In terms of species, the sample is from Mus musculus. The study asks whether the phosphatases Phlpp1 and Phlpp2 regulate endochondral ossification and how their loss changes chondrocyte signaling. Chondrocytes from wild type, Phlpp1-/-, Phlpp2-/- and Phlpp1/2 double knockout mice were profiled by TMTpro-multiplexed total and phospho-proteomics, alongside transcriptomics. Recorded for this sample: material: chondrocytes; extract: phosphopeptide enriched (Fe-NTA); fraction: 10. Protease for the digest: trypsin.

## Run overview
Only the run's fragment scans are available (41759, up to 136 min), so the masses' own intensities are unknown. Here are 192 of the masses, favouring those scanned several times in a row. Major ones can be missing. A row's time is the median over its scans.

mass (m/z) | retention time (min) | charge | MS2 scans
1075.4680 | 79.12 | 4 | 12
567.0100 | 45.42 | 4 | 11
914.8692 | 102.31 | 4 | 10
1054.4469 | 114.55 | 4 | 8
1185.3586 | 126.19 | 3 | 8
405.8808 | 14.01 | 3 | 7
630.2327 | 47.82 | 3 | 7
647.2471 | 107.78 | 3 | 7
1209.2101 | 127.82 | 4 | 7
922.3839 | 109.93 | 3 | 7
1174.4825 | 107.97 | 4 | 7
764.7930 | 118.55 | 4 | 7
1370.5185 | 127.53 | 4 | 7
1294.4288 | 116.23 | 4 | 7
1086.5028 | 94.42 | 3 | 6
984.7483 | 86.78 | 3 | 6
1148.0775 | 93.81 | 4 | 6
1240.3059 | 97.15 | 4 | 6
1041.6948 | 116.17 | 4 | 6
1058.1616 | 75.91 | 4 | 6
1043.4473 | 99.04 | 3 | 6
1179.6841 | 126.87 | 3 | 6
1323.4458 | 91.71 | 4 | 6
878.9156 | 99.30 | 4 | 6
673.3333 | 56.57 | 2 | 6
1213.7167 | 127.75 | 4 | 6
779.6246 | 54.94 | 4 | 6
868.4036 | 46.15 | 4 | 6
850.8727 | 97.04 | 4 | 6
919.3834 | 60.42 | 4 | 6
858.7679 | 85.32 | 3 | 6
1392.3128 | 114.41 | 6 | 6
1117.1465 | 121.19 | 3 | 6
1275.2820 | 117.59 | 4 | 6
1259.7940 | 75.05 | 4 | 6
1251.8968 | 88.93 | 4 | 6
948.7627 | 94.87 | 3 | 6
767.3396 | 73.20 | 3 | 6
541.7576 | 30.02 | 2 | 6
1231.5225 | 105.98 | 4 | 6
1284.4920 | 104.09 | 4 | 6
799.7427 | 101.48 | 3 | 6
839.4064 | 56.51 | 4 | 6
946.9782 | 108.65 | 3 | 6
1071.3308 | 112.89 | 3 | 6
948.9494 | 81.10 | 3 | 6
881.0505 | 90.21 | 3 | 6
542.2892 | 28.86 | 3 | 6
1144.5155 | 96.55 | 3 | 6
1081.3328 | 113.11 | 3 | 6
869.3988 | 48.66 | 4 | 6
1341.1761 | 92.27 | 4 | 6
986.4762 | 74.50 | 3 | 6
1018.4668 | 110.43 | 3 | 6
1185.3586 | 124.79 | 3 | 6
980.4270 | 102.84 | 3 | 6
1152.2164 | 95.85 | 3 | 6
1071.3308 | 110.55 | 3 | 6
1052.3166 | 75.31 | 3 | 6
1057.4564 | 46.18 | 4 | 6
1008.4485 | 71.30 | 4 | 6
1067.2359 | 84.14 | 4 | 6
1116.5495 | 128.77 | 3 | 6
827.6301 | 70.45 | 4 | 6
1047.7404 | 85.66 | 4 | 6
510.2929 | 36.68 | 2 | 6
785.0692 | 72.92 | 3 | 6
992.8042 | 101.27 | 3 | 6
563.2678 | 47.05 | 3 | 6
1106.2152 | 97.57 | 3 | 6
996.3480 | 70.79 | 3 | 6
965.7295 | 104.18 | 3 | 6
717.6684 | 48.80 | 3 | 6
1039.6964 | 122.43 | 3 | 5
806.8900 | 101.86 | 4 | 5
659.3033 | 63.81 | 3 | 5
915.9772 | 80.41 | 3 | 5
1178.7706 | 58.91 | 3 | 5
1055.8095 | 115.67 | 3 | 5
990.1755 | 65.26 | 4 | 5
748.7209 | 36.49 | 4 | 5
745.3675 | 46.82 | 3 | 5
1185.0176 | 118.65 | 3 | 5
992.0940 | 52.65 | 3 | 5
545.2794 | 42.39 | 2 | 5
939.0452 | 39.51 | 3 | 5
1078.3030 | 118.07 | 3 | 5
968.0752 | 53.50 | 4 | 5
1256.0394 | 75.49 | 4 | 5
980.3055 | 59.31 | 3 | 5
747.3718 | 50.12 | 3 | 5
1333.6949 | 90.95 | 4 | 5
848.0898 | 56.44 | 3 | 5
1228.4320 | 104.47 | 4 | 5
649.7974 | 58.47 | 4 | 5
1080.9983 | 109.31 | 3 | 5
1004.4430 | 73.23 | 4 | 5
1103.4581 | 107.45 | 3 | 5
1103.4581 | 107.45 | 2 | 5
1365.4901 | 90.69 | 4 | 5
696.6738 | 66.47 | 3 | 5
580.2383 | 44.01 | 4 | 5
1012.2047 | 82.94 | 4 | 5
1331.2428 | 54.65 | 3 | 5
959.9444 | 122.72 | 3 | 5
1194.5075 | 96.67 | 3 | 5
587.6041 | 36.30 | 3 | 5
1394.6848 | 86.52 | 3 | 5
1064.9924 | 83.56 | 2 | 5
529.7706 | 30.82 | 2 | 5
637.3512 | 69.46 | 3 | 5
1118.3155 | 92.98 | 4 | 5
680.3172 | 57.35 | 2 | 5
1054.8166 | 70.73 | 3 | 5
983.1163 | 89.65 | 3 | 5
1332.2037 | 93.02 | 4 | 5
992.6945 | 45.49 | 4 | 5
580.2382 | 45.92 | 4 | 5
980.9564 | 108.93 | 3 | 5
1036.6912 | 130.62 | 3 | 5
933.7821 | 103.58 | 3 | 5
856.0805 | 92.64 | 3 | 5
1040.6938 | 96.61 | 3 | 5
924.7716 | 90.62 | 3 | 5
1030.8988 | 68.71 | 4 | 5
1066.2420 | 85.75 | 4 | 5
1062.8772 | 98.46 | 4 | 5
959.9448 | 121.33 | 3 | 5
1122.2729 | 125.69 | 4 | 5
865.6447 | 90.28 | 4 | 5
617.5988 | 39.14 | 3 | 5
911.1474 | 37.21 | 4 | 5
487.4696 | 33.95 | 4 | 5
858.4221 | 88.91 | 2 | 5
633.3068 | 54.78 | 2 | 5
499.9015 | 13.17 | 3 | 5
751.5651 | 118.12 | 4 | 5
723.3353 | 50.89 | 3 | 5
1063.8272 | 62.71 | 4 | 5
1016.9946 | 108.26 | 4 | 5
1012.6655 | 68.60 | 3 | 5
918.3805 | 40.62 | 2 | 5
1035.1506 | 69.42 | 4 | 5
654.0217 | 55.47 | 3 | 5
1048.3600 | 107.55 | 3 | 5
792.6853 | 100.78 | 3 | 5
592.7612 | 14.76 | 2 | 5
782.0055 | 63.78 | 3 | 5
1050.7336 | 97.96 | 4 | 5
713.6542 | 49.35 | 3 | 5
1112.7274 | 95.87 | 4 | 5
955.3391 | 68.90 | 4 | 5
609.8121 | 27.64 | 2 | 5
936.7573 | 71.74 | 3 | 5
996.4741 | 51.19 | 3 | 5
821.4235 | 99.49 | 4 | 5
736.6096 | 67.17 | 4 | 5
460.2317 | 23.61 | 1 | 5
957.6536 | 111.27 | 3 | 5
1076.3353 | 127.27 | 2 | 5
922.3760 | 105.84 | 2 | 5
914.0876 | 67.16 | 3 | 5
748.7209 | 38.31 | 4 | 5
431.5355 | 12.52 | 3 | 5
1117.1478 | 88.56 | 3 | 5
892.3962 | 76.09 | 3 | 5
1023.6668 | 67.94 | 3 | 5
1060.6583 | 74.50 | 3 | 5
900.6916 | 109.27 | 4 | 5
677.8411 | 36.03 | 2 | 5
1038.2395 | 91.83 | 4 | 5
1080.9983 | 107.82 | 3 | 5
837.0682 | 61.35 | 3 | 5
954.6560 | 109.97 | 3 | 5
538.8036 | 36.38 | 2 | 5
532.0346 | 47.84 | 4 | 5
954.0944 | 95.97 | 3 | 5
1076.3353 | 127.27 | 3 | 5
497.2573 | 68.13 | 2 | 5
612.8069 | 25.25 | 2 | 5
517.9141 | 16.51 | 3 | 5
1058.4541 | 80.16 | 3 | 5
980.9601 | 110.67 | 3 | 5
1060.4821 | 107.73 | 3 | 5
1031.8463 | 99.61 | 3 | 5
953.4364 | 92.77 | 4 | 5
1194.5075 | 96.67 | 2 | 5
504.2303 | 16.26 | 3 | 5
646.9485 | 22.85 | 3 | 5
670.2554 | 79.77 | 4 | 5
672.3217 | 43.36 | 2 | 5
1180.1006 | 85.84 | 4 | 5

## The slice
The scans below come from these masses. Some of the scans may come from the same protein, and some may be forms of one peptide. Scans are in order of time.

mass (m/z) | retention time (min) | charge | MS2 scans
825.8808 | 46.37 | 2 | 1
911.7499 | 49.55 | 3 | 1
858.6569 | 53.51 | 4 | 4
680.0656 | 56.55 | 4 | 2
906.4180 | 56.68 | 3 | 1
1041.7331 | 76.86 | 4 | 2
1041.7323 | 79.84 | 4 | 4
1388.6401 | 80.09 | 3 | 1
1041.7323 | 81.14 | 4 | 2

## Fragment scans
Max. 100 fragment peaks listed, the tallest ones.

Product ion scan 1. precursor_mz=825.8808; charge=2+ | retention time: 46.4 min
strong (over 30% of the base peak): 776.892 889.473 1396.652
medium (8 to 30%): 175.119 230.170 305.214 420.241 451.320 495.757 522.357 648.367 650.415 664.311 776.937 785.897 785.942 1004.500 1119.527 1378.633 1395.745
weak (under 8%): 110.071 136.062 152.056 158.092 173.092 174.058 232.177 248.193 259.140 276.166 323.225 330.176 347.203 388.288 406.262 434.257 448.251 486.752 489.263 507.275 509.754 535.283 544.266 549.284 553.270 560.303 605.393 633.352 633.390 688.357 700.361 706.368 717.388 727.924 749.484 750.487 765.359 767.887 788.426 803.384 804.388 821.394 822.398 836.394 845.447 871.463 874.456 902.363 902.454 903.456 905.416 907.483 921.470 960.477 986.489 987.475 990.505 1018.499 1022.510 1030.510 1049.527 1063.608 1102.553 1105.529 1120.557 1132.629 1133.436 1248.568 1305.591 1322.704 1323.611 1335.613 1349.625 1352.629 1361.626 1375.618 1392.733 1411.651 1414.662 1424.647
What each peak is: y1 +R = 175.119; y2 +T = 276.166; y3 +A = 347.203; y4 +T = 448.251; y5 +S = 535.283; y6 +I = 648.367; b1 +[TMTpro]-E = 434.257; b2 +D = 549.284; b3 +D = 664.311; b4 +T = 765.359; b5 +A = 836.394; y1-NH3 = 158.092; y2-NH3 = 259.140; y3-NH3 = 330.176; y7-H3PO4 = 717.388; y8-H3PO4 = 788.426; y9-H3PO4 = 889.473; y10-H3PO4 = 1004.500; y11-H3PO4 = 1119.527; b6-H3PO4 = 905.416; b7-H3PO4 = 1018.499; b8-H3PO4 = 1105.529; a1 = 406.262; parent-H3PO4^2 = 776.892; tag ion = 305.214
Match: [TMTpro]-EDDTAS[Phospho]ISTATR
Probability correct: 99%
Alternatives: none found
Protein: Kin of IRRE-like protein 1 (Kirrel1, Q80W68)

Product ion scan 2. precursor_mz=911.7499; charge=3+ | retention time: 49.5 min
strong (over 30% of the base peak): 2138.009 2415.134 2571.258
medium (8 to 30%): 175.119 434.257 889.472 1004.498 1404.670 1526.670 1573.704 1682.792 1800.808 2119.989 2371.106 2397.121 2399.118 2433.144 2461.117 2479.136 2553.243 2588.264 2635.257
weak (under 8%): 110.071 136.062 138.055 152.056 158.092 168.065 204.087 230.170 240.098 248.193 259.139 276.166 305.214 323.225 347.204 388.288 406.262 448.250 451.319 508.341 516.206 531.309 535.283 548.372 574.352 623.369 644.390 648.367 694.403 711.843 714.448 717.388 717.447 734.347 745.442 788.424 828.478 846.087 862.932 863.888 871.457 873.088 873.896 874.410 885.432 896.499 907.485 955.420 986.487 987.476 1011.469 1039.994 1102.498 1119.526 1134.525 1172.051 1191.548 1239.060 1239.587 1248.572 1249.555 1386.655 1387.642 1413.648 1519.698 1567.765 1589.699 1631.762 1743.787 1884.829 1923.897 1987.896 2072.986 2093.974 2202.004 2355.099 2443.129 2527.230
Against scan 1, the neutral mass is about 1082.48 Da heavier. The peaks in common include scan 1's b1, y1, y2, y3, y4, y5 and y6. Shifted by that mass: scan 1's b2 to 1631.762 (b11 here).
What each peak is: y1 +R = 175.119; y2 +T = 276.166; y3 +A = 347.204; y4 +T = 448.250; y5 +S = 535.283; y6 +I = 648.367; b1 +[TMTpro]-E = 434.257; b2 +P = 531.309; b3 +L = 644.390; b4 +T = 745.442; b11 = 1631.762; b12^2 +D = 873.896; y1-NH3 = 158.092; y2-NH3 = 259.139; y7-H3PO4 = 717.388; y8-H3PO4 = 788.424; y9-H3PO4 = 889.472; y10-H3PO4 = 1004.498; y11-H3PO4 = 1119.526; y12-H3PO4 = 1248.572; y13-H3PO4 = 1404.670; y14-H3PO4 = 1519.698; y16-H3PO4 = 1743.787; y20-H3PO4 = 2202.004; b5-CH4SO = 828.478; b11-CH4SO = 1567.765; b12-CH4SO = 1682.792; b15-H3PO4 = 1987.896; a1 = 406.262; a4 = 717.447; DRED internal = 516.206; imm. H = 110.071; tag ion = 305.214
Match: [TMTpro]-EPLTM[Oxidation]HSDREDDTAS[Phospho]ISTATR
Probability correct: 95%
Alternatives: none found
Protein: Kin of IRRE-like protein 1 (Kirrel1, Q80W68)

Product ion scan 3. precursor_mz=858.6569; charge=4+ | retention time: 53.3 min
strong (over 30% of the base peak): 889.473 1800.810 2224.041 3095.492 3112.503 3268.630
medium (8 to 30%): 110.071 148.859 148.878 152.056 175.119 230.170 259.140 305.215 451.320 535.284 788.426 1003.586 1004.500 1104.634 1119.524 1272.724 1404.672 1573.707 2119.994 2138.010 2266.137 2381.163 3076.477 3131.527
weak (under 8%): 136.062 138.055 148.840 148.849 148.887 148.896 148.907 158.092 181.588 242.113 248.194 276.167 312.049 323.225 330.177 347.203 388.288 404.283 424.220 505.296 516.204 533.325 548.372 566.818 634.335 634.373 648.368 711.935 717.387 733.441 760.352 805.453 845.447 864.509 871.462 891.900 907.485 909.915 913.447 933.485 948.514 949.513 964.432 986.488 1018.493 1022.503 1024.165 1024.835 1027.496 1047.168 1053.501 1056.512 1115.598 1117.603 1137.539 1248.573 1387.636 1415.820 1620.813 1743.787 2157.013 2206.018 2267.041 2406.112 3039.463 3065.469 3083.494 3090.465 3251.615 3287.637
Against scan 2, the neutral mass is about 698.37 Da heavier. Recurring here: scan 2's y1, y2, y3, y5 and y6.
What each peak is: y1 +R = 175.119; y2 +T = 276.167; y3 +A = 347.203; y5 +ST = 535.284; y6 +I = 648.368; b1 +[TMTpro]-V = 404.283; b2 +E = 533.325; b3 +T = 634.373; b4 +V = 733.441; b6 +NR = 1003.586; b7^2 +E = 566.818; y1-NH3 = 158.092; y2-NH3 = 259.140; y3-NH3 = 330.177; y7-H3PO4 = 717.387; y8-H3PO4 = 788.426; y9-H3PO4 = 889.473; y10-H3PO4 = 1004.500; y11-H3PO4 = 1119.524; y12-H3PO4 = 1248.573; y13-H3PO4 = 1404.672; y14-H3PO4^2 = 760.352; y16-H3PO4 = 1743.787; b7-NH3 = 1115.598; b17-CH4SO = 2266.137; b18-CH4SO = 2381.163; DRED internal = 516.204; imm. H = 110.071; tag ion = 305.215
Match: [TMTpro]-VETVNREPLTM[Oxidation]HSDREDDTAS[Phospho]ISTATR
Probability correct: 98%
Alternatives: none found
Protein: Kin of IRRE-like protein 1 (Kirrel1, Q80W68)

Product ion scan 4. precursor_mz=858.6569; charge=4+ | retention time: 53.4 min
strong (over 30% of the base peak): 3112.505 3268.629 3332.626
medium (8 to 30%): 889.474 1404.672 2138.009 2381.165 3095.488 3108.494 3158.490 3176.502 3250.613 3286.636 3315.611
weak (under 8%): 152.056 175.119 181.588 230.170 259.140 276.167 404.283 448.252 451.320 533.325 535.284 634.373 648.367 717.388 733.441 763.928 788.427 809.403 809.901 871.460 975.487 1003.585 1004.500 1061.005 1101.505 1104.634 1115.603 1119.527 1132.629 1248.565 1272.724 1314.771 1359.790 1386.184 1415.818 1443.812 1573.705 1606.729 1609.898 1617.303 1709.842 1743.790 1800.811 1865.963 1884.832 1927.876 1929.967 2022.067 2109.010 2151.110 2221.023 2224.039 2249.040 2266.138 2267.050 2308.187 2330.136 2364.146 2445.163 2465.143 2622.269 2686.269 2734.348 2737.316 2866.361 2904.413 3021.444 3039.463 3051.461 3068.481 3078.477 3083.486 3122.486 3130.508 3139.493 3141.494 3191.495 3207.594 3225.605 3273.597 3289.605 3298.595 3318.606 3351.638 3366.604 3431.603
The same precursor as scan 3 and at about the same time. The peaks in common include scan 3's b2, b3, b4, b6, y1, y2, y5 and y6.
What each peak is: y1 +R = 175.119; y2 +T = 276.167; y4 +TA = 448.252; y5 +S = 535.284; y6 +I = 648.367; b1 +[TMTpro]-V = 404.283; b2 +E = 533.325; b3 +T = 634.373; b4 +V = 733.441; b6 +NR = 1003.585; b7 +E = 1132.629; b10 +PLT = 1443.812; b14 = 1929.967; b17 +RED = 2330.136; b18 +D = 2445.163; y2-NH3 = 259.140; y7-H3PO4 = 717.388; y8-H3PO4 = 788.427; y9-H3PO4 = 889.474; y10-H3PO4 = 1004.500; y11-H3PO4 = 1119.527; y12-H3PO4 = 1248.565; y13-H3PO4 = 1404.672; y15-H3PO4 = 1606.729; y16-H3PO4 = 1743.790; y20-H3PO4^2 = 1101.505; b7-NH3 = 1115.603; b14-CH4SO = 1865.963; b15-CH4SO = 2022.067; b16-CH4SO = 2151.110; b17-CH4SO = 2266.138; b18-CH4SO = 2381.165; b21-H3PO4 = 2686.269; a7 = 1104.634; a10 = 1415.818; parent = 3431.603
Match: [TMTpro]-VETVNREPLTM[Oxidation]HSDREDDTAS[Phospho]ISTATR
Probability correct: 90%
Alternatives: [TMTpro]-VETVNREPLTM[Oxidation]HSDREDDT[Phospho]ASISTATR (5%)
Protein: Kin of IRRE-like protein 1 (Kirrel1, Q80W68)

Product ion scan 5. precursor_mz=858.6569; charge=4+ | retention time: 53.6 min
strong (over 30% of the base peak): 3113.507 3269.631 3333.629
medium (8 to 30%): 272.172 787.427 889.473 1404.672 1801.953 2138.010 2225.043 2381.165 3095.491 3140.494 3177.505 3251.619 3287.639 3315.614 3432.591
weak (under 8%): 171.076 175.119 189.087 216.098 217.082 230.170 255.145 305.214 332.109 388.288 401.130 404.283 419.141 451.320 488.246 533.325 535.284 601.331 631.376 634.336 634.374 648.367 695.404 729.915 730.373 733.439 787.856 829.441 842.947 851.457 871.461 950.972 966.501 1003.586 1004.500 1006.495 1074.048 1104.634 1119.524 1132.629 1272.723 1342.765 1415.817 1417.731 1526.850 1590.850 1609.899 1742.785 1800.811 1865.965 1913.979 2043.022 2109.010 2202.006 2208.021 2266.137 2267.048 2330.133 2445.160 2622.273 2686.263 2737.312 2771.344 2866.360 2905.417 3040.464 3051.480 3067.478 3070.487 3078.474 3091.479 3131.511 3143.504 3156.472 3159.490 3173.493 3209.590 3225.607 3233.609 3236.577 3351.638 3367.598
Same precursor as scan 3 and at about the same time. Recurring here: that scan's b1, b2, b3, b4, b6, y1, y5 and y6.
What each peak is: y1 +R = 175.119; y5 = 535.284; y6 +I = 648.367; b1 +[TMTpro]-V = 404.283; b2 +E = 533.325; b3 +T = 634.374; b4 +V = 733.439; b6 +NR = 1003.586; b7 +E = 1132.629; b9 +PL = 1342.765; b11 +TM[Oxidation] = 1590.850; b17 = 2330.133; b18 +D = 2445.160; b25 = 3156.472; y9-H3PO4 = 889.473; y10-H3PO4 = 1004.500; y11-H3PO4 = 1119.524; y13-H3PO4 = 1404.672; y20-H3PO4 = 2202.006; b11-CH4SO = 1526.850; b14-CH4SO = 1865.965; b17-CH4SO = 2266.137; b18-CH4SO = 2381.165; b21-H3PO4 = 2686.263; a7 = 1104.634; tag ion = 305.214
Match: [TMTpro]-VETVNREPLTM[Oxidation]HSDREDDTAS[Phospho]ISTATR
Probability correct: 55%
Alternatives: [TMTpro]-VETVNREPLTM[Oxidation]HSDREDDT[Phospho]ASISTATR (35%)
Protein: Kin of IRRE-like protein 1 (Kirrel1, Q80W68)

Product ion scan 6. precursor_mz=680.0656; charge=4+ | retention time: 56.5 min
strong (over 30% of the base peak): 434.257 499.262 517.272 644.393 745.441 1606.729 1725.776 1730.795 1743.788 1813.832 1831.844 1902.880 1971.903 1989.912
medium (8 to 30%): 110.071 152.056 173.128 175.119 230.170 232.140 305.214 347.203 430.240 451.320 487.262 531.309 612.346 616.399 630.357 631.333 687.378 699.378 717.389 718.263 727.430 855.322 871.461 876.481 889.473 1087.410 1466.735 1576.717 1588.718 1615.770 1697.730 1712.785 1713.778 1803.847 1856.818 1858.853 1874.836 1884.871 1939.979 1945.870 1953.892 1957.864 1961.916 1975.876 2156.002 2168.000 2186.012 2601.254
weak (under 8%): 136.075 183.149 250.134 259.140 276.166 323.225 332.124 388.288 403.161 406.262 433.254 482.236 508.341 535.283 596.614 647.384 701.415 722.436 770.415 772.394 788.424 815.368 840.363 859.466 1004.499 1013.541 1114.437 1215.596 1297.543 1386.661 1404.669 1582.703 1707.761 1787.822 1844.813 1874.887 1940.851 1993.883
Against scan 2, this peptide measures about 15.99 Da lighter. The peaks in common include scan 2's b1, b2, b3, b4, y1, y2 and y3. Shifted by that mass: scan 2's b11 to 1615.770.
What each peak is: y1 +R = 175.119; y2 +T = 276.166; y3 +A = 347.203; y7 = 815.368; b1 +[TMTpro]-E = 434.257; b2 +P = 531.309; b3 +L = 644.393; b4 +T = 745.441; b5 +M = 876.481; b6 +H = 1013.541; b8 +SD = 1215.596; b11 +RED = 1615.770; b12 +D = 1730.795; b13 +T = 1831.844; b14 +A = 1902.880; b15 +S = 1989.912; y2-NH3 = 259.140; y4-H3PO4 = 430.240; y5-H3PO4 = 517.272; y6-H3PO4 = 630.357; y7-H3PO4 = 717.389; y8-H3PO4 = 788.424; y9-H3PO4 = 889.473; y10-H3PO4 = 1004.499; y13-H3PO4 = 1404.669; y15-H3PO4 = 1606.729; y16-H3PO4 = 1743.788; y17-H3PO4 = 1874.836; y18-H3PO4 = 1975.876; y20-H3PO4 = 2186.012; b4-H2O = 727.430; b12-H2O = 1712.785; b12-NH3 = 1713.778; b13-H2O = 1813.832; b14-H2O = 1884.871; b15-H2O = 1971.903; a1 = 406.262; a3 = 616.399; a13 = 1803.847; a14 = 1874.887; a15 = 1961.916; imm. H = 110.071; tag ion = 305.214
Match: [TMTpro]-EPLTMHSDREDDTASIST[Phospho]ATR
Probability correct: 85%
Alternatives: [TMTpro]-EPLTMHSDREDDTAS[Phospho]ISTATR (5%)
Protein: Kin of IRRE-like protein 1 (Kirrel1, Q80W68)

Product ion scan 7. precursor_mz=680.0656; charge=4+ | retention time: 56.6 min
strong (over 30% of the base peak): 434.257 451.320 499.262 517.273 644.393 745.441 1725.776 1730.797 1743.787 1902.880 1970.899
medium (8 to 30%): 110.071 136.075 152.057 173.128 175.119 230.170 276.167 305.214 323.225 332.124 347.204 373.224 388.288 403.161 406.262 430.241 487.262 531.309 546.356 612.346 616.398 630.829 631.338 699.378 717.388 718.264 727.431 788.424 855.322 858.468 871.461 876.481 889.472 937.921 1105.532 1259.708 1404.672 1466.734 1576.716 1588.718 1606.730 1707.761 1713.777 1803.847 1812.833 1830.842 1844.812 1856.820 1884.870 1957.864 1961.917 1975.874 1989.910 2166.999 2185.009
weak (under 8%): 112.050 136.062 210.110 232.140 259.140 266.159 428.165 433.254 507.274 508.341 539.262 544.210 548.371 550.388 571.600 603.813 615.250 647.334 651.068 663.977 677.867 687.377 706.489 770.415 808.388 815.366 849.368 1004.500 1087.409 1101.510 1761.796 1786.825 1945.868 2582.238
The same precursor as scan 6 and at about the same time. Shared peaks include that scan's b5, b12, b14, b15, y1, y2, y3 and y7.
What each peak is: y1 +R = 175.119; y2 +T = 276.167; y3 +A = 347.204; y5 +ST[Phospho] = 615.250; y7 +SI = 815.366; b1 +[TMTpro]-E = 434.257; b2 +P = 531.309; b3 +L = 644.393; b4 +T = 745.441; b5 +M = 876.481; b6^2 +H = 507.274; b11^2 = 808.388; b11^3 = 539.262; b12 +D = 1730.797; b14 +TA = 1902.880; b15 +S = 1989.910; b15^3 = 663.977; y2-NH3 = 259.140; y4-H3PO4 = 430.241; y5-H3PO4 = 517.273; y7-H3PO4 = 717.388; y8-H3PO4 = 788.424; y9-H3PO4 = 889.472; y10-H3PO4 = 1004.500; y13-H3PO4 = 1404.672; y15-H3PO4 = 1606.730; y16-H3PO4 = 1743.787; y17-H3PO4^2 = 937.921; y18-H3PO4 = 1975.874; b4-H2O = 727.431; b5-H2O = 858.468; b12-NH3 = 1713.777; b14-H2O = 1884.870; a1 = 406.262; a3 = 616.398; a15 = 1961.917; imm. H = 110.071; tag ion = 305.214
Match: [TMTpro]-EPLTMHSDREDDTASIST[Phospho]ATR
Probability correct: 90%
Alternatives: [TMTpro]-EPLTMHSDREDDTASIS[Phospho]TATR (5%)
Protein: Kin of IRRE-like protein 1 (Kirrel1, Q80W68)

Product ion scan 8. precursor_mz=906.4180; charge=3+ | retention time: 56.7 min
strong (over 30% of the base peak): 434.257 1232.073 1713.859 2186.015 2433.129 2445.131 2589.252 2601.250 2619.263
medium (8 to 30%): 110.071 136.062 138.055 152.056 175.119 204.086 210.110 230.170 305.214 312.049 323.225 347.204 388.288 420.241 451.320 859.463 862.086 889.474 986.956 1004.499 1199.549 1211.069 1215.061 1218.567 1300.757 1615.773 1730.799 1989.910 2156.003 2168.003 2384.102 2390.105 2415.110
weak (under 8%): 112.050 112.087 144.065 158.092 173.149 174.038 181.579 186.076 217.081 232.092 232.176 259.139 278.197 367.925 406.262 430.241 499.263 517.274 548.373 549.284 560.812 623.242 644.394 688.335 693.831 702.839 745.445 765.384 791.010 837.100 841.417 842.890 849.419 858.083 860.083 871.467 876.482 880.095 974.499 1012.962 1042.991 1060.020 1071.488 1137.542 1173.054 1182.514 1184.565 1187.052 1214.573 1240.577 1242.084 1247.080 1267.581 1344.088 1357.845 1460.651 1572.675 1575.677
What each peak is: y1 +R = 175.119; y3 +AT = 347.204; b1 +[TMTpro]-E = 434.257; b3 +PL = 644.394; b4 +T = 745.445; b5 +M = 876.482; b11 = 1615.773; b12 +D = 1730.799; y1-NH3 = 158.092; y2-NH3 = 259.139; y4-H2O = 430.241; y5-H2O = 517.274; y9-H3PO4 = 889.474; y10-H3PO4 = 1004.499; y13-H3PO4^2 = 702.839; y20-H3PO4 = 2186.015; b16-H3PO4^2 = 1042.991; a1 = 406.262; imm. H = 110.071; imm. R-NH3 = 112.087; tag ion = 305.214
Match: [TMTpro]-EPLTMHSDREDDTAS[Phospho]ISTATR
Probability correct: 40%
Alternatives: [TMTpro]-EPLTMHSDREDDTASIST[Phospho]ATR (30%); [TMTpro]-EPLTMHSDREDDT[Phospho]ASISTATR (20%)
Protein: Kin of IRRE-like protein 1 (Kirrel1, Q80W68)

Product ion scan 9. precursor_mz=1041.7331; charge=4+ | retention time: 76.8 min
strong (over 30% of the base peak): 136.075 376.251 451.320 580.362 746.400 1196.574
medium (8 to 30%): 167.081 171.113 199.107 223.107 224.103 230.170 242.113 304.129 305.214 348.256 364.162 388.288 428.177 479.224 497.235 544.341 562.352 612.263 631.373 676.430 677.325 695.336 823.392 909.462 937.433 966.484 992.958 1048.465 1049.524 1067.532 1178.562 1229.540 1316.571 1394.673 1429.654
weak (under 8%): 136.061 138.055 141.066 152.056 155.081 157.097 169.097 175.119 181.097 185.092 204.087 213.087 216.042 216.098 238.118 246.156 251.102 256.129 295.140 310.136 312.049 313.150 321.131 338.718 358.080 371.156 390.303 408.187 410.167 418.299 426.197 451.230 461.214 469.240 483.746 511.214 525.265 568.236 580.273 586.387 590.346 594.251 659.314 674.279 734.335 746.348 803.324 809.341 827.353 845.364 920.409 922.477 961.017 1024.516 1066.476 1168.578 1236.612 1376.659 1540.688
What each peak is: y1 +K[TMTpro] = 451.320; y2 +E = 580.362; y3 +Y[Phospho] = 823.392; y4 +N = 937.433; y5 +E = 1066.476; y6 +Y = 1229.540; y7 +S = 1316.571; y8 +L = 1429.654; b1 +[TMTpro]-A = 376.251; b3 +PA = 544.341; b4 +S = 631.373; b5 +D = 746.400; b6 +Y = 909.462; b7 +G = 966.484; b8 +T = 1067.532; b9 +E = 1196.574; b11 +PT = 1394.673; y2-H2O = 562.352; y4-NH3 = 920.409; y5-H2O = 1048.465; y9-NH3 = 1540.688; b8-H2O = 1049.524; b9-H2O = 1178.562; b11-H2O = 1376.659; a1 = 348.256; a9 = 1168.578; GP internal = 155.081; PS-CO internal = 157.097; PS-H2O internal = 167.081; PA internal = 169.097; PT-CO internal = 171.113; PT-H2O internal = 181.097; PS internal = 185.092; PT internal = 199.107; SQ internal = 216.098; SY-CO internal = 223.107; PSG-H2O internal = 224.103; PAS-H2O internal = 238.118; PSG internal = 242.113; SY internal = 251.102; PAS internal = 256.129; GPSA internal = 313.150; NY[Phospho] internal = 358.080; PASD internal = 371.156; PSGPS internal = 426.197; PGGTD internal = 428.177; PSGPSA internal = 497.235; imm. Y = 136.075; imm. Y(ph) = 216.042; tag ion = 305.214
Match: [TMTpro]-APASDYGTEPTPSGPSAPGGTDTTSQLSYENY[Phospho]EK[TMTpro]
Probability correct: 99%
Alternatives: none found
Protein: Kin of IRRE-like protein 1 (Kirrel1, Q80W68)

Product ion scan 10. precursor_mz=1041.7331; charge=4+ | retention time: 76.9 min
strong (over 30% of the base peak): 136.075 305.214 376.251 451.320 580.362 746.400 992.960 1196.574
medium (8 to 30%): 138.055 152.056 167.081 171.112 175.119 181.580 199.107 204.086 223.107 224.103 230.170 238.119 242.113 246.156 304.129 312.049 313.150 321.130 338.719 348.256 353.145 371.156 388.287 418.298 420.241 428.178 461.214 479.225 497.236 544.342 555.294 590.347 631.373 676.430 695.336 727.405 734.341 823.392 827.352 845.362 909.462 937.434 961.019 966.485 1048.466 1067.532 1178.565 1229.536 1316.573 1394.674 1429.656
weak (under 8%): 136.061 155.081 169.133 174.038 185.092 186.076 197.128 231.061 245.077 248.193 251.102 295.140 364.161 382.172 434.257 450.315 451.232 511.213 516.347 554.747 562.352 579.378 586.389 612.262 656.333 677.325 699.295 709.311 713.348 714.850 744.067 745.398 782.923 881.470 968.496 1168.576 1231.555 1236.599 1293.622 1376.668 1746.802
The same precursor as scan 9 and at about the same time. Recurring here: scan 9's b11, y1, y2, y3, y4, y6, y7 and y8.
What each peak is: y1 +K[TMTpro] = 451.320; y2 +E = 580.362; y3 +Y[Phospho] = 823.392; y4 +N = 937.434; y6 +YE = 1229.536; y7 +S = 1316.573; y8 +L = 1429.656; b1 +[TMTpro]-A = 376.251; b3 +PA = 544.342; b4 +S = 631.373; b5 +D = 746.400; b6 +Y = 909.462; b7 +G = 966.485; b8 +T = 1067.532; b9 +E = 1196.574; b10 +P = 1293.622; b11 +T = 1394.674; y2-H2O = 562.352; y5-H2O = 1048.466; b9-H2O = 1178.565; b11-H2O = 1376.668; a1 = 348.256; a3 = 516.347; a6 = 881.470; a9 = 1168.576; GP internal = 155.081; PS-H2O internal = 167.081; PT-CO internal = 171.112; PS internal = 185.092; PT internal = 199.107; SY-CO internal = 223.107; PSG-H2O internal = 224.103; PSG internal = 242.113; SY internal = 251.102; GPSA internal = 313.150; PASD internal = 371.156; PGGTD internal = 428.178; PSGPSA internal = 497.236; imm. Y = 136.075; tag ion = 305.214
Match: [TMTpro]-APASDYGTEPTPSGPSAPGGTDTTSQLSYENY[Phospho]EK[TMTpro]
Probability correct: 99%
Alternatives: none found
Protein: Kin of IRRE-like protein 1 (Kirrel1, Q80W68)

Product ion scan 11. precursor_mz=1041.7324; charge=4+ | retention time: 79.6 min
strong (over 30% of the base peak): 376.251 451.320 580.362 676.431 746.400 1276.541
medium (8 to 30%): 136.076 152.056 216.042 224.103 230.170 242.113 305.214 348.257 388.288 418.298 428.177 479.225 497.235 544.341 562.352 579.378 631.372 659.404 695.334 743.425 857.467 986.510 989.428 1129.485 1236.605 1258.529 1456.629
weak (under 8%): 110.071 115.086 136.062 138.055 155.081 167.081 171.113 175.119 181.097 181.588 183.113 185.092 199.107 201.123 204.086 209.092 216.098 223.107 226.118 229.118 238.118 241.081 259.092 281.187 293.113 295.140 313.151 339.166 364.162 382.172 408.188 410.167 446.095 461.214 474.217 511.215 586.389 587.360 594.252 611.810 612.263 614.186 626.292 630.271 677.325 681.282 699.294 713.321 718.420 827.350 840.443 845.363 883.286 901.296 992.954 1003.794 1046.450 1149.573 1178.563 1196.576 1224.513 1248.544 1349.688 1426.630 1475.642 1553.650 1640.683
Same precursor as scan 9, but 3 min later. A modification may sit on another residue here, which would move the fragments between the two sites. Recurring here: scan 9's b1, b3, b4, b5, y1 and y2.
What each peak is: y1 +K[TMTpro] = 451.320; y2 +E = 580.362; y3 +Y = 743.425; y4 +N = 857.467; y5 +E = 986.510; y6 +Y = 1149.573; y7 +S = 1236.605; y8 +L = 1349.688; b1 +[TMTpro]-A = 376.251; b3 +PA = 544.341; b4 +S = 631.372; b5 +D = 746.400; b6 +Y[Phospho] = 989.428; b7 +G = 1046.450; b9 +TE = 1276.541; y2-H2O = 562.352; y4-NH3 = 840.443; b8-H2O = 1129.485; b9-H2O = 1258.529; b11-H2O = 1456.629; a1 = 348.257; a9 = 1248.544; GP internal = 155.081; PS-H2O internal = 167.081; PT-CO internal = 171.113; PT-H2O internal = 181.097; LS-H2O internal = 183.113; PS internal = 185.092; PT internal = 199.107; LS internal = 201.123; SQ internal = 216.098; PSG-H2O internal = 224.103; APG internal = 226.118; PSG internal = 242.113; YE internal = 293.113; GPSA internal = 313.151; PSGP internal = 339.166; PGGTD internal = 428.177; SDY[Phospho] internal = 446.095; PSGPSA internal = 497.235; PASDY[Phospho] internal = 614.186; imm. Y = 136.076; imm. Y(ph) = 216.042; tag ion = 305.214
Match: [TMTpro]-APASDY[Phospho]GTEPTPSGPSAPGGTDTTSQLSYENYEK[TMTpro]
Probability correct: 90%
Alternatives: none found
Protein: Kin of IRRE-like protein 1 (Kirrel1, Q80W68)

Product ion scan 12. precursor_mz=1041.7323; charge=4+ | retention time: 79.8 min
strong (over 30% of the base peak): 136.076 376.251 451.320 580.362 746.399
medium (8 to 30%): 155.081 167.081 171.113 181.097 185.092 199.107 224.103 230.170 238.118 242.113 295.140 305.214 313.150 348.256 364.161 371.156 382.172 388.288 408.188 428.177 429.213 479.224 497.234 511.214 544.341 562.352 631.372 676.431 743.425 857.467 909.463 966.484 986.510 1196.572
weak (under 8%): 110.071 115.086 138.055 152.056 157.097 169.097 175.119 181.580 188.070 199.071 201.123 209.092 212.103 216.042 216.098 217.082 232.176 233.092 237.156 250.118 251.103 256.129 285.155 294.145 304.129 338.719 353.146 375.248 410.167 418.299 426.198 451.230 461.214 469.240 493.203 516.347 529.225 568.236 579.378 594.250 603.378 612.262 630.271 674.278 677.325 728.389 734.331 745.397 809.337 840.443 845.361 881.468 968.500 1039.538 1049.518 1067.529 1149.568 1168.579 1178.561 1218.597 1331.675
Same precursor as scan 11 and at about the same time. A modification may sit on another residue here, which would move the fragments between the two sites. Shared peaks include scan 11's b4, b5, y1, y2, y3, y4, y5 and y6.
What each peak is: y1 +K[TMTpro] = 451.320; y2 +E = 580.362; y3 +Y = 743.425; y4 +N = 857.467; y5 +E = 986.510; y6 +Y = 1149.568; b1 +[TMTpro]-A = 376.251; b3 +PA = 544.341; b4 +S = 631.372; b5 +D = 746.399; b6 +Y = 909.463; b7 +G = 966.484; b8 +T = 1067.529; b9 +E = 1196.572; y2-H2O = 562.352; y4-NH3 = 840.443; y5-H2O = 968.500; y7-H3PO4 = 1218.597; y8-H3PO4 = 1331.675; b5-H2O = 728.389; b8-H2O = 1049.518; b9-H2O = 1178.561; a1 = 348.256; a3 = 516.347; a4 = 603.378; a6 = 881.468; a8 = 1039.538; a9 = 1168.579; GP internal = 155.081; PS-CO internal = 157.097; PS-H2O internal = 167.081; PA internal = 169.097; PT-CO internal = 171.113; PT-H2O internal = 181.097; PS internal = 185.092; TD-H2O internal = 199.071; PT internal = 199.107; PGG internal = 212.103; SQ internal = 216.098; TD internal = 217.082; PSG-H2O internal = 224.103; PAS-H2O internal = 238.118; PSG internal = 242.113; PAS internal = 256.129; GPSA internal = 313.150; PASD internal = 371.156; PSGPS internal = 426.198; PGGTD internal = 428.177; PSGPSA internal = 497.234; PGGTDT internal = 529.225; imm. Y = 136.076; tag ion = 305.214
Match: [TMTpro]-APASDYGTEPTPSGPSAPGGTDTTSQLS[Phospho]YENYEK[TMTpro]
Probability correct: 65%
Alternatives: [TMTpro]-APASDYGTEPT[Phospho]PSGPSAPGGTDTTSQLSYENYEK[TMTpro] (10%)
Protein: Kin of IRRE-like protein 1 (Kirrel1, Q80W68), if the peptide is right

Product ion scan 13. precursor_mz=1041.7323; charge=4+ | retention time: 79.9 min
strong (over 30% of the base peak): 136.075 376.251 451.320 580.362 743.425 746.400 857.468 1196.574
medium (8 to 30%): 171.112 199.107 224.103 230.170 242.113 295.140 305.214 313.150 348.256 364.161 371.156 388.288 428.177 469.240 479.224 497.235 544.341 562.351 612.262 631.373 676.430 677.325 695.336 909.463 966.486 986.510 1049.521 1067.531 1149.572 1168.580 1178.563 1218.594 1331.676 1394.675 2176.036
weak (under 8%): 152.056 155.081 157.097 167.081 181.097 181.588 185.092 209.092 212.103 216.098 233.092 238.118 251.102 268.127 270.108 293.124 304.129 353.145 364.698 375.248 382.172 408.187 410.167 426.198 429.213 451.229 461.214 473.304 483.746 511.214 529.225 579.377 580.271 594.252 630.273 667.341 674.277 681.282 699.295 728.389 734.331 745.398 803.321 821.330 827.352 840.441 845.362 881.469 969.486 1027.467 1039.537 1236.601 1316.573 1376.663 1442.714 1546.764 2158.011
Same precursor as scan 11 and at about the same time. A modification may sit on another residue here, which would move the fragments between the two sites. Shared peaks include scan 11's b4, b5, y1, y2, y3, y4, y5 and y6.
What each peak is: y1 +K[TMTpro] = 451.320; y2 +E = 580.362; y3 +Y = 743.425; y4 +N = 857.468; y5 +E = 986.510; y6 +Y = 1149.572; y7 +S[Phospho] = 1316.573; b1 +[TMTpro]-A = 376.251; b2 +P = 473.304; b3 +A = 544.341; b4 +S = 631.373; b5 +D = 746.400; b6 +Y = 909.463; b7 +G = 966.486; b8 +T = 1067.531; b9 +E = 1196.574; b11 +PT = 1394.675; y2-H2O = 562.351; y4-NH3 = 840.441; y5-NH3 = 969.486; y7-H3PO4 = 1218.594; y8-H3PO4 = 1331.676; y10-H3PO4 = 1546.764; y17-H3PO4 = 2176.036; b5-H2O = 728.389; b8-H2O = 1049.521; b9-H2O = 1178.563; b11-H2O = 1376.663; a1 = 348.256; a6 = 881.469; a8 = 1039.537; a9 = 1168.580; GP internal = 155.081; PS-CO internal = 157.097; PS-H2O internal = 167.081; PT-CO internal = 171.112; PT-H2O internal = 181.097; PS internal = 185.092; PT internal = 199.107; PGG internal = 212.103; SQ internal = 216.098; PSG-H2O internal = 224.103; PSG internal = 242.113; GPSA internal = 313.150; PASD internal = 371.156; PSGPS internal = 426.198; PGGTD internal = 428.177; PSGPSA internal = 497.235; PGGTDT internal = 529.225; imm. Y = 136.075; tag ion = 305.214
Match: [TMTpro]-APASDYGTEPTPSGPSAPGGTDTTSQLS[Phospho]YENYEK[TMTpro]
Probability correct: 98%
Alternatives: none found
Protein: Kin of IRRE-like protein 1 (Kirrel1, Q80W68)

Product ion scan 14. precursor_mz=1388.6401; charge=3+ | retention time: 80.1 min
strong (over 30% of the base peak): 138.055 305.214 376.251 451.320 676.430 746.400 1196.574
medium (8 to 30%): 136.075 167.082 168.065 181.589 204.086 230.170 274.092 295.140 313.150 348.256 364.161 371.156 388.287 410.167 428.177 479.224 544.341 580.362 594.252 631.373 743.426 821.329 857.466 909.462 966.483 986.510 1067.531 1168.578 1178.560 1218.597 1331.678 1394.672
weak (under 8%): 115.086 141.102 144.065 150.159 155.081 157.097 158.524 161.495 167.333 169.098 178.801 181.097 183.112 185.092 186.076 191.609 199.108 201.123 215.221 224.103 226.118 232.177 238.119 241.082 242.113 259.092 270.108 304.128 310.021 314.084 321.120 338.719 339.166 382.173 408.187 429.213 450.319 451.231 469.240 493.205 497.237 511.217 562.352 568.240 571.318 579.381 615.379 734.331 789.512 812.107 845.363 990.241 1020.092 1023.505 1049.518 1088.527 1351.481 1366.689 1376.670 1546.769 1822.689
Same neutral mass as scan 13, in a different charge state and at about the same time. Recurring here: that scan's b8, b9, b11, y1, y2, y3, y4 and y5.
What each peak is: y1 +K[TMTpro] = 451.320; y2 +E = 580.362; y3 +Y = 743.426; y4 +N = 857.466; y5 +E = 986.510; b1 +[TMTpro]-A = 376.251; b3 +PA = 544.341; b4 +S = 631.373; b5 +D = 746.400; b6 +Y = 909.462; b7 +G = 966.483; b8 +T = 1067.531; b9 +E = 1196.574; b11 +PT = 1394.672; y2-H2O = 562.352; y7-H3PO4 = 1218.597; y8-H3PO4 = 1331.678; y10-H3PO4 = 1546.769; y17-H3PO4^2 = 1088.527; b8-H2O = 1049.518; b9-H2O = 1178.560; b11-H2O = 1376.670; a1 = 348.256; a9 = 1168.578; PA-CO internal = 141.102; GP internal = 155.081; PS-CO internal = 157.097; PS-H2O internal = 167.082; PA internal = 169.098; PT-H2O internal = 181.097; PS internal = 185.092; PT internal = 199.108; PSG-H2O internal = 224.103; APG internal = 226.118; PSG internal = 242.113; GPSA internal = 313.150; PSGP internal = 339.166; PASD internal = 371.156; PGGTD internal = 428.177; PSGPSA internal = 497.237; imm. Y = 136.075; tag ion = 305.214
Match: [TMTpro]-APASDYGTEPTPSGPSAPGGTDTTSQLS[Phospho]YENYEK[TMTpro]
Probability correct: 99%
Alternatives: none found
Protein: Kin of IRRE-like protein 1 (Kirrel1, Q80W68)

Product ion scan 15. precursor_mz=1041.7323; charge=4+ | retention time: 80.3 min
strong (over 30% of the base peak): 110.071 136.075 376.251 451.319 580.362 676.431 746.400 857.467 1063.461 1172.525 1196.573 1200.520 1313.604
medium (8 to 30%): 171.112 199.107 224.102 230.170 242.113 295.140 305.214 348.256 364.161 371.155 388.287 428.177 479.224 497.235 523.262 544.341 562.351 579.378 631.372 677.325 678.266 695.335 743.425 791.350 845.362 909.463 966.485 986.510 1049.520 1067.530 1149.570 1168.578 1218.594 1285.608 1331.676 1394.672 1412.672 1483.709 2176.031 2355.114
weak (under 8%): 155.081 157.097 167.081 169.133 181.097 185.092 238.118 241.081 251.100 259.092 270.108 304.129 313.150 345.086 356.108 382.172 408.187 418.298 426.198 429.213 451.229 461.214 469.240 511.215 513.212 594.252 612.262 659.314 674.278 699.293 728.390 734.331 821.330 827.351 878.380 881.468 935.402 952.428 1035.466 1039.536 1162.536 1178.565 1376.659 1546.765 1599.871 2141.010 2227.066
The same precursor as scan 13 and at about the same time. Shared peaks include that scan's b9, b11, y1, y2, y3, y4, y5 and y6.
What each peak is: y1 +K[TMTpro] = 451.319; y2 +E = 580.362; y3 +Y = 743.425; y4 +N = 857.467; y5 +E = 986.510; y6 +Y = 1149.570; b1 +[TMTpro]-A = 376.251; b3 +PA = 544.341; b4 +S = 631.372; b5 +D = 746.400; b6 +Y = 909.463; b7 +G = 966.485; b8 +T = 1067.530; b9 +E = 1196.573; b11 +PT = 1394.672; y2-H2O = 562.351; y7-H3PO4 = 1218.594; y8-H3PO4 = 1331.676; y10-H3PO4 = 1546.765; y17-H3PO4 = 2176.031; b5-H2O = 728.390; b8-H2O = 1049.520; b9-H2O = 1178.565; b11-H2O = 1376.659; a1 = 348.256; a6 = 881.468; a8 = 1039.536; a9 = 1168.578; GP internal = 155.081; PS-CO internal = 157.097; PS-H2O internal = 167.081; PT-CO internal = 171.112; PT-H2O internal = 181.097; PS internal = 185.092; PT internal = 199.107; PSG-H2O internal = 224.102; PSG internal = 242.113; GPSA internal = 313.150; PASD internal = 371.155; PSGPS internal = 426.198; PGGTD internal = 428.177; PSGPSA internal = 497.235; imm. Y = 136.075; tag ion = 305.214
Match: [TMTpro]-APASDYGTEPTPSGPSAPGGTDTTSQLS[Phospho]YENYEK[TMTpro]
Probability correct: 98%
Alternatives: none found
Protein: Kin of IRRE-like protein 1 (Kirrel1, Q80W68)

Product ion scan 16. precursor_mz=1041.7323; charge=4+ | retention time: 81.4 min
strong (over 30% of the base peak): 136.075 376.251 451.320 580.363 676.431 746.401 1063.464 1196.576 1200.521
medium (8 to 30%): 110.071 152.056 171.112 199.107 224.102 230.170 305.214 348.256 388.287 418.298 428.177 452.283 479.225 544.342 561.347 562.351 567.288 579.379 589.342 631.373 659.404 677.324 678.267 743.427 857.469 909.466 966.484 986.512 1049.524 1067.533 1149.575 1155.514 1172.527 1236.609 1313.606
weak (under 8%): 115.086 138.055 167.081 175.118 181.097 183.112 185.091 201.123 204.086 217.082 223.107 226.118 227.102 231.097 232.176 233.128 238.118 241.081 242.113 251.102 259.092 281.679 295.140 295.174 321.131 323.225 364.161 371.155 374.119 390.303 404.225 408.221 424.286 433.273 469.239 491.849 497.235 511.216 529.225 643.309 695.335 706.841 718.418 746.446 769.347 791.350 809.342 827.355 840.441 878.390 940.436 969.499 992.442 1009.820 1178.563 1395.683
What each peak is: y1 +K[TMTpro] = 451.320; y2 +E = 580.363; y3 +Y = 743.427; y4 +N = 857.469; y5 +E = 986.512; y6 +Y = 1149.575; y7 +S = 1236.609; b1 +[TMTpro]-A = 376.251; b3 +PA = 544.342; b4 +S = 631.373; b5 +D = 746.401; b6 +Y = 909.466; b7 +G = 966.484; b8 +T = 1067.533; b9 +E = 1196.576; y2-H2O = 562.351; y2-H2O^2 = 281.679; y4-NH3 = 840.441; b8-H2O = 1049.524; b9-H2O = 1178.563; a1 = 348.256; PS-H2O internal = 167.081; LS-H2O internal = 183.112; PS internal = 185.091; EP-CO internal = 199.107; LS internal = 201.123; TD internal = 217.082; SY-CO internal = 223.107; PSG-H2O internal = 224.102; APG internal = 226.118; EP internal = 227.102; TE internal = 231.097; PSG internal = 242.113; SY internal = 251.102; PASD internal = 371.155; PGGTD internal = 428.177; PSGPSA internal = 497.235; PGGTDT internal = 529.225; imm. Y = 136.075; tag ion = 305.214
Match: [TMTpro]-APASDYGTEPT[Phospho]PSGPSAPGGTDTTSQLSYENYEK[TMTpro]
Probability correct: 45%
Alternatives: [TMTpro]-APASDYGTEPTPS[Phospho]GPSAPGGTDTTSQLSYENYEK[TMTpro] (10%); [TMTpro]-APASDYGTEPTPSGPS[Phospho]APGGTDTTSQLSYENYEK[TMTpro] (10%); [TMTpro]-APASDYGTEPTPSGPSAPGGTDTTS[Phospho]QLSYENYEK[TMTpro] (5%)
Protein: Kin of IRRE-like protein 1 (Kirrel1, Q80W68), if the peptide is right

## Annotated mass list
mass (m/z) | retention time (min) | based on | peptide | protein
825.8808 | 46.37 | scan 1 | [TMTpro]-EDDTAS[Phospho]ISTATR | Kirrel1
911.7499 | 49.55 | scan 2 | [TMTpro]-EPLTM[Oxidation]HSDREDDTAS[Phospho]ISTATR | Kirrel1
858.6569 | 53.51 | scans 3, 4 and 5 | [TMTpro]-VETVNREPLTM[Oxidation]HSDREDDTAS[Phospho]ISTATR | Kirrel1
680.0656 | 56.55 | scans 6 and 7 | [TMTpro]-EPLTMHSDREDDTASIST[Phospho]ATR (site uncertain) | Kirrel1
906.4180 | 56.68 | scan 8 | [TMTpro]-EPLTMHSDREDDTAS[Phospho]ISTATR (site uncertain) | Kirrel1
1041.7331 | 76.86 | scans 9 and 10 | [TMTpro]-APASDYGTEPTPSGPSAPGGTDTTSQLSYENY[Phospho]EK[TMTpro] | Kirrel1
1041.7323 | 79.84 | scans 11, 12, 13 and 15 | [TMTpro]-APASDYGTEPTPSGPSAPGGTDTTSQLS[Phospho]YENYEK[TMTpro] | Kirrel1
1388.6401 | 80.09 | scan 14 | [TMTpro]-APASDYGTEPTPSGPSAPGGTDTTSQLS[Phospho]YENYEK[TMTpro] | Kirrel1
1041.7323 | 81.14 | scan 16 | [TMTpro]-APASDYGTEPT[Phospho]PSGPSAPGGTDTTSQLSYENYEK[TMTpro] (only a guess) | Kirrel1, if the peptide is right

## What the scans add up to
- Scans 1, 2, 3, 4, 5, 6, 7, 8, 9, 10, 11, 13, 14 and 15: 4 peptides of Kin of IRRE-like protein 1 (Kirrel1, Q80W68). These scans cover residues 572-598 and 688-721 of its 789 residues. Scans 12 and 16 may belong here too.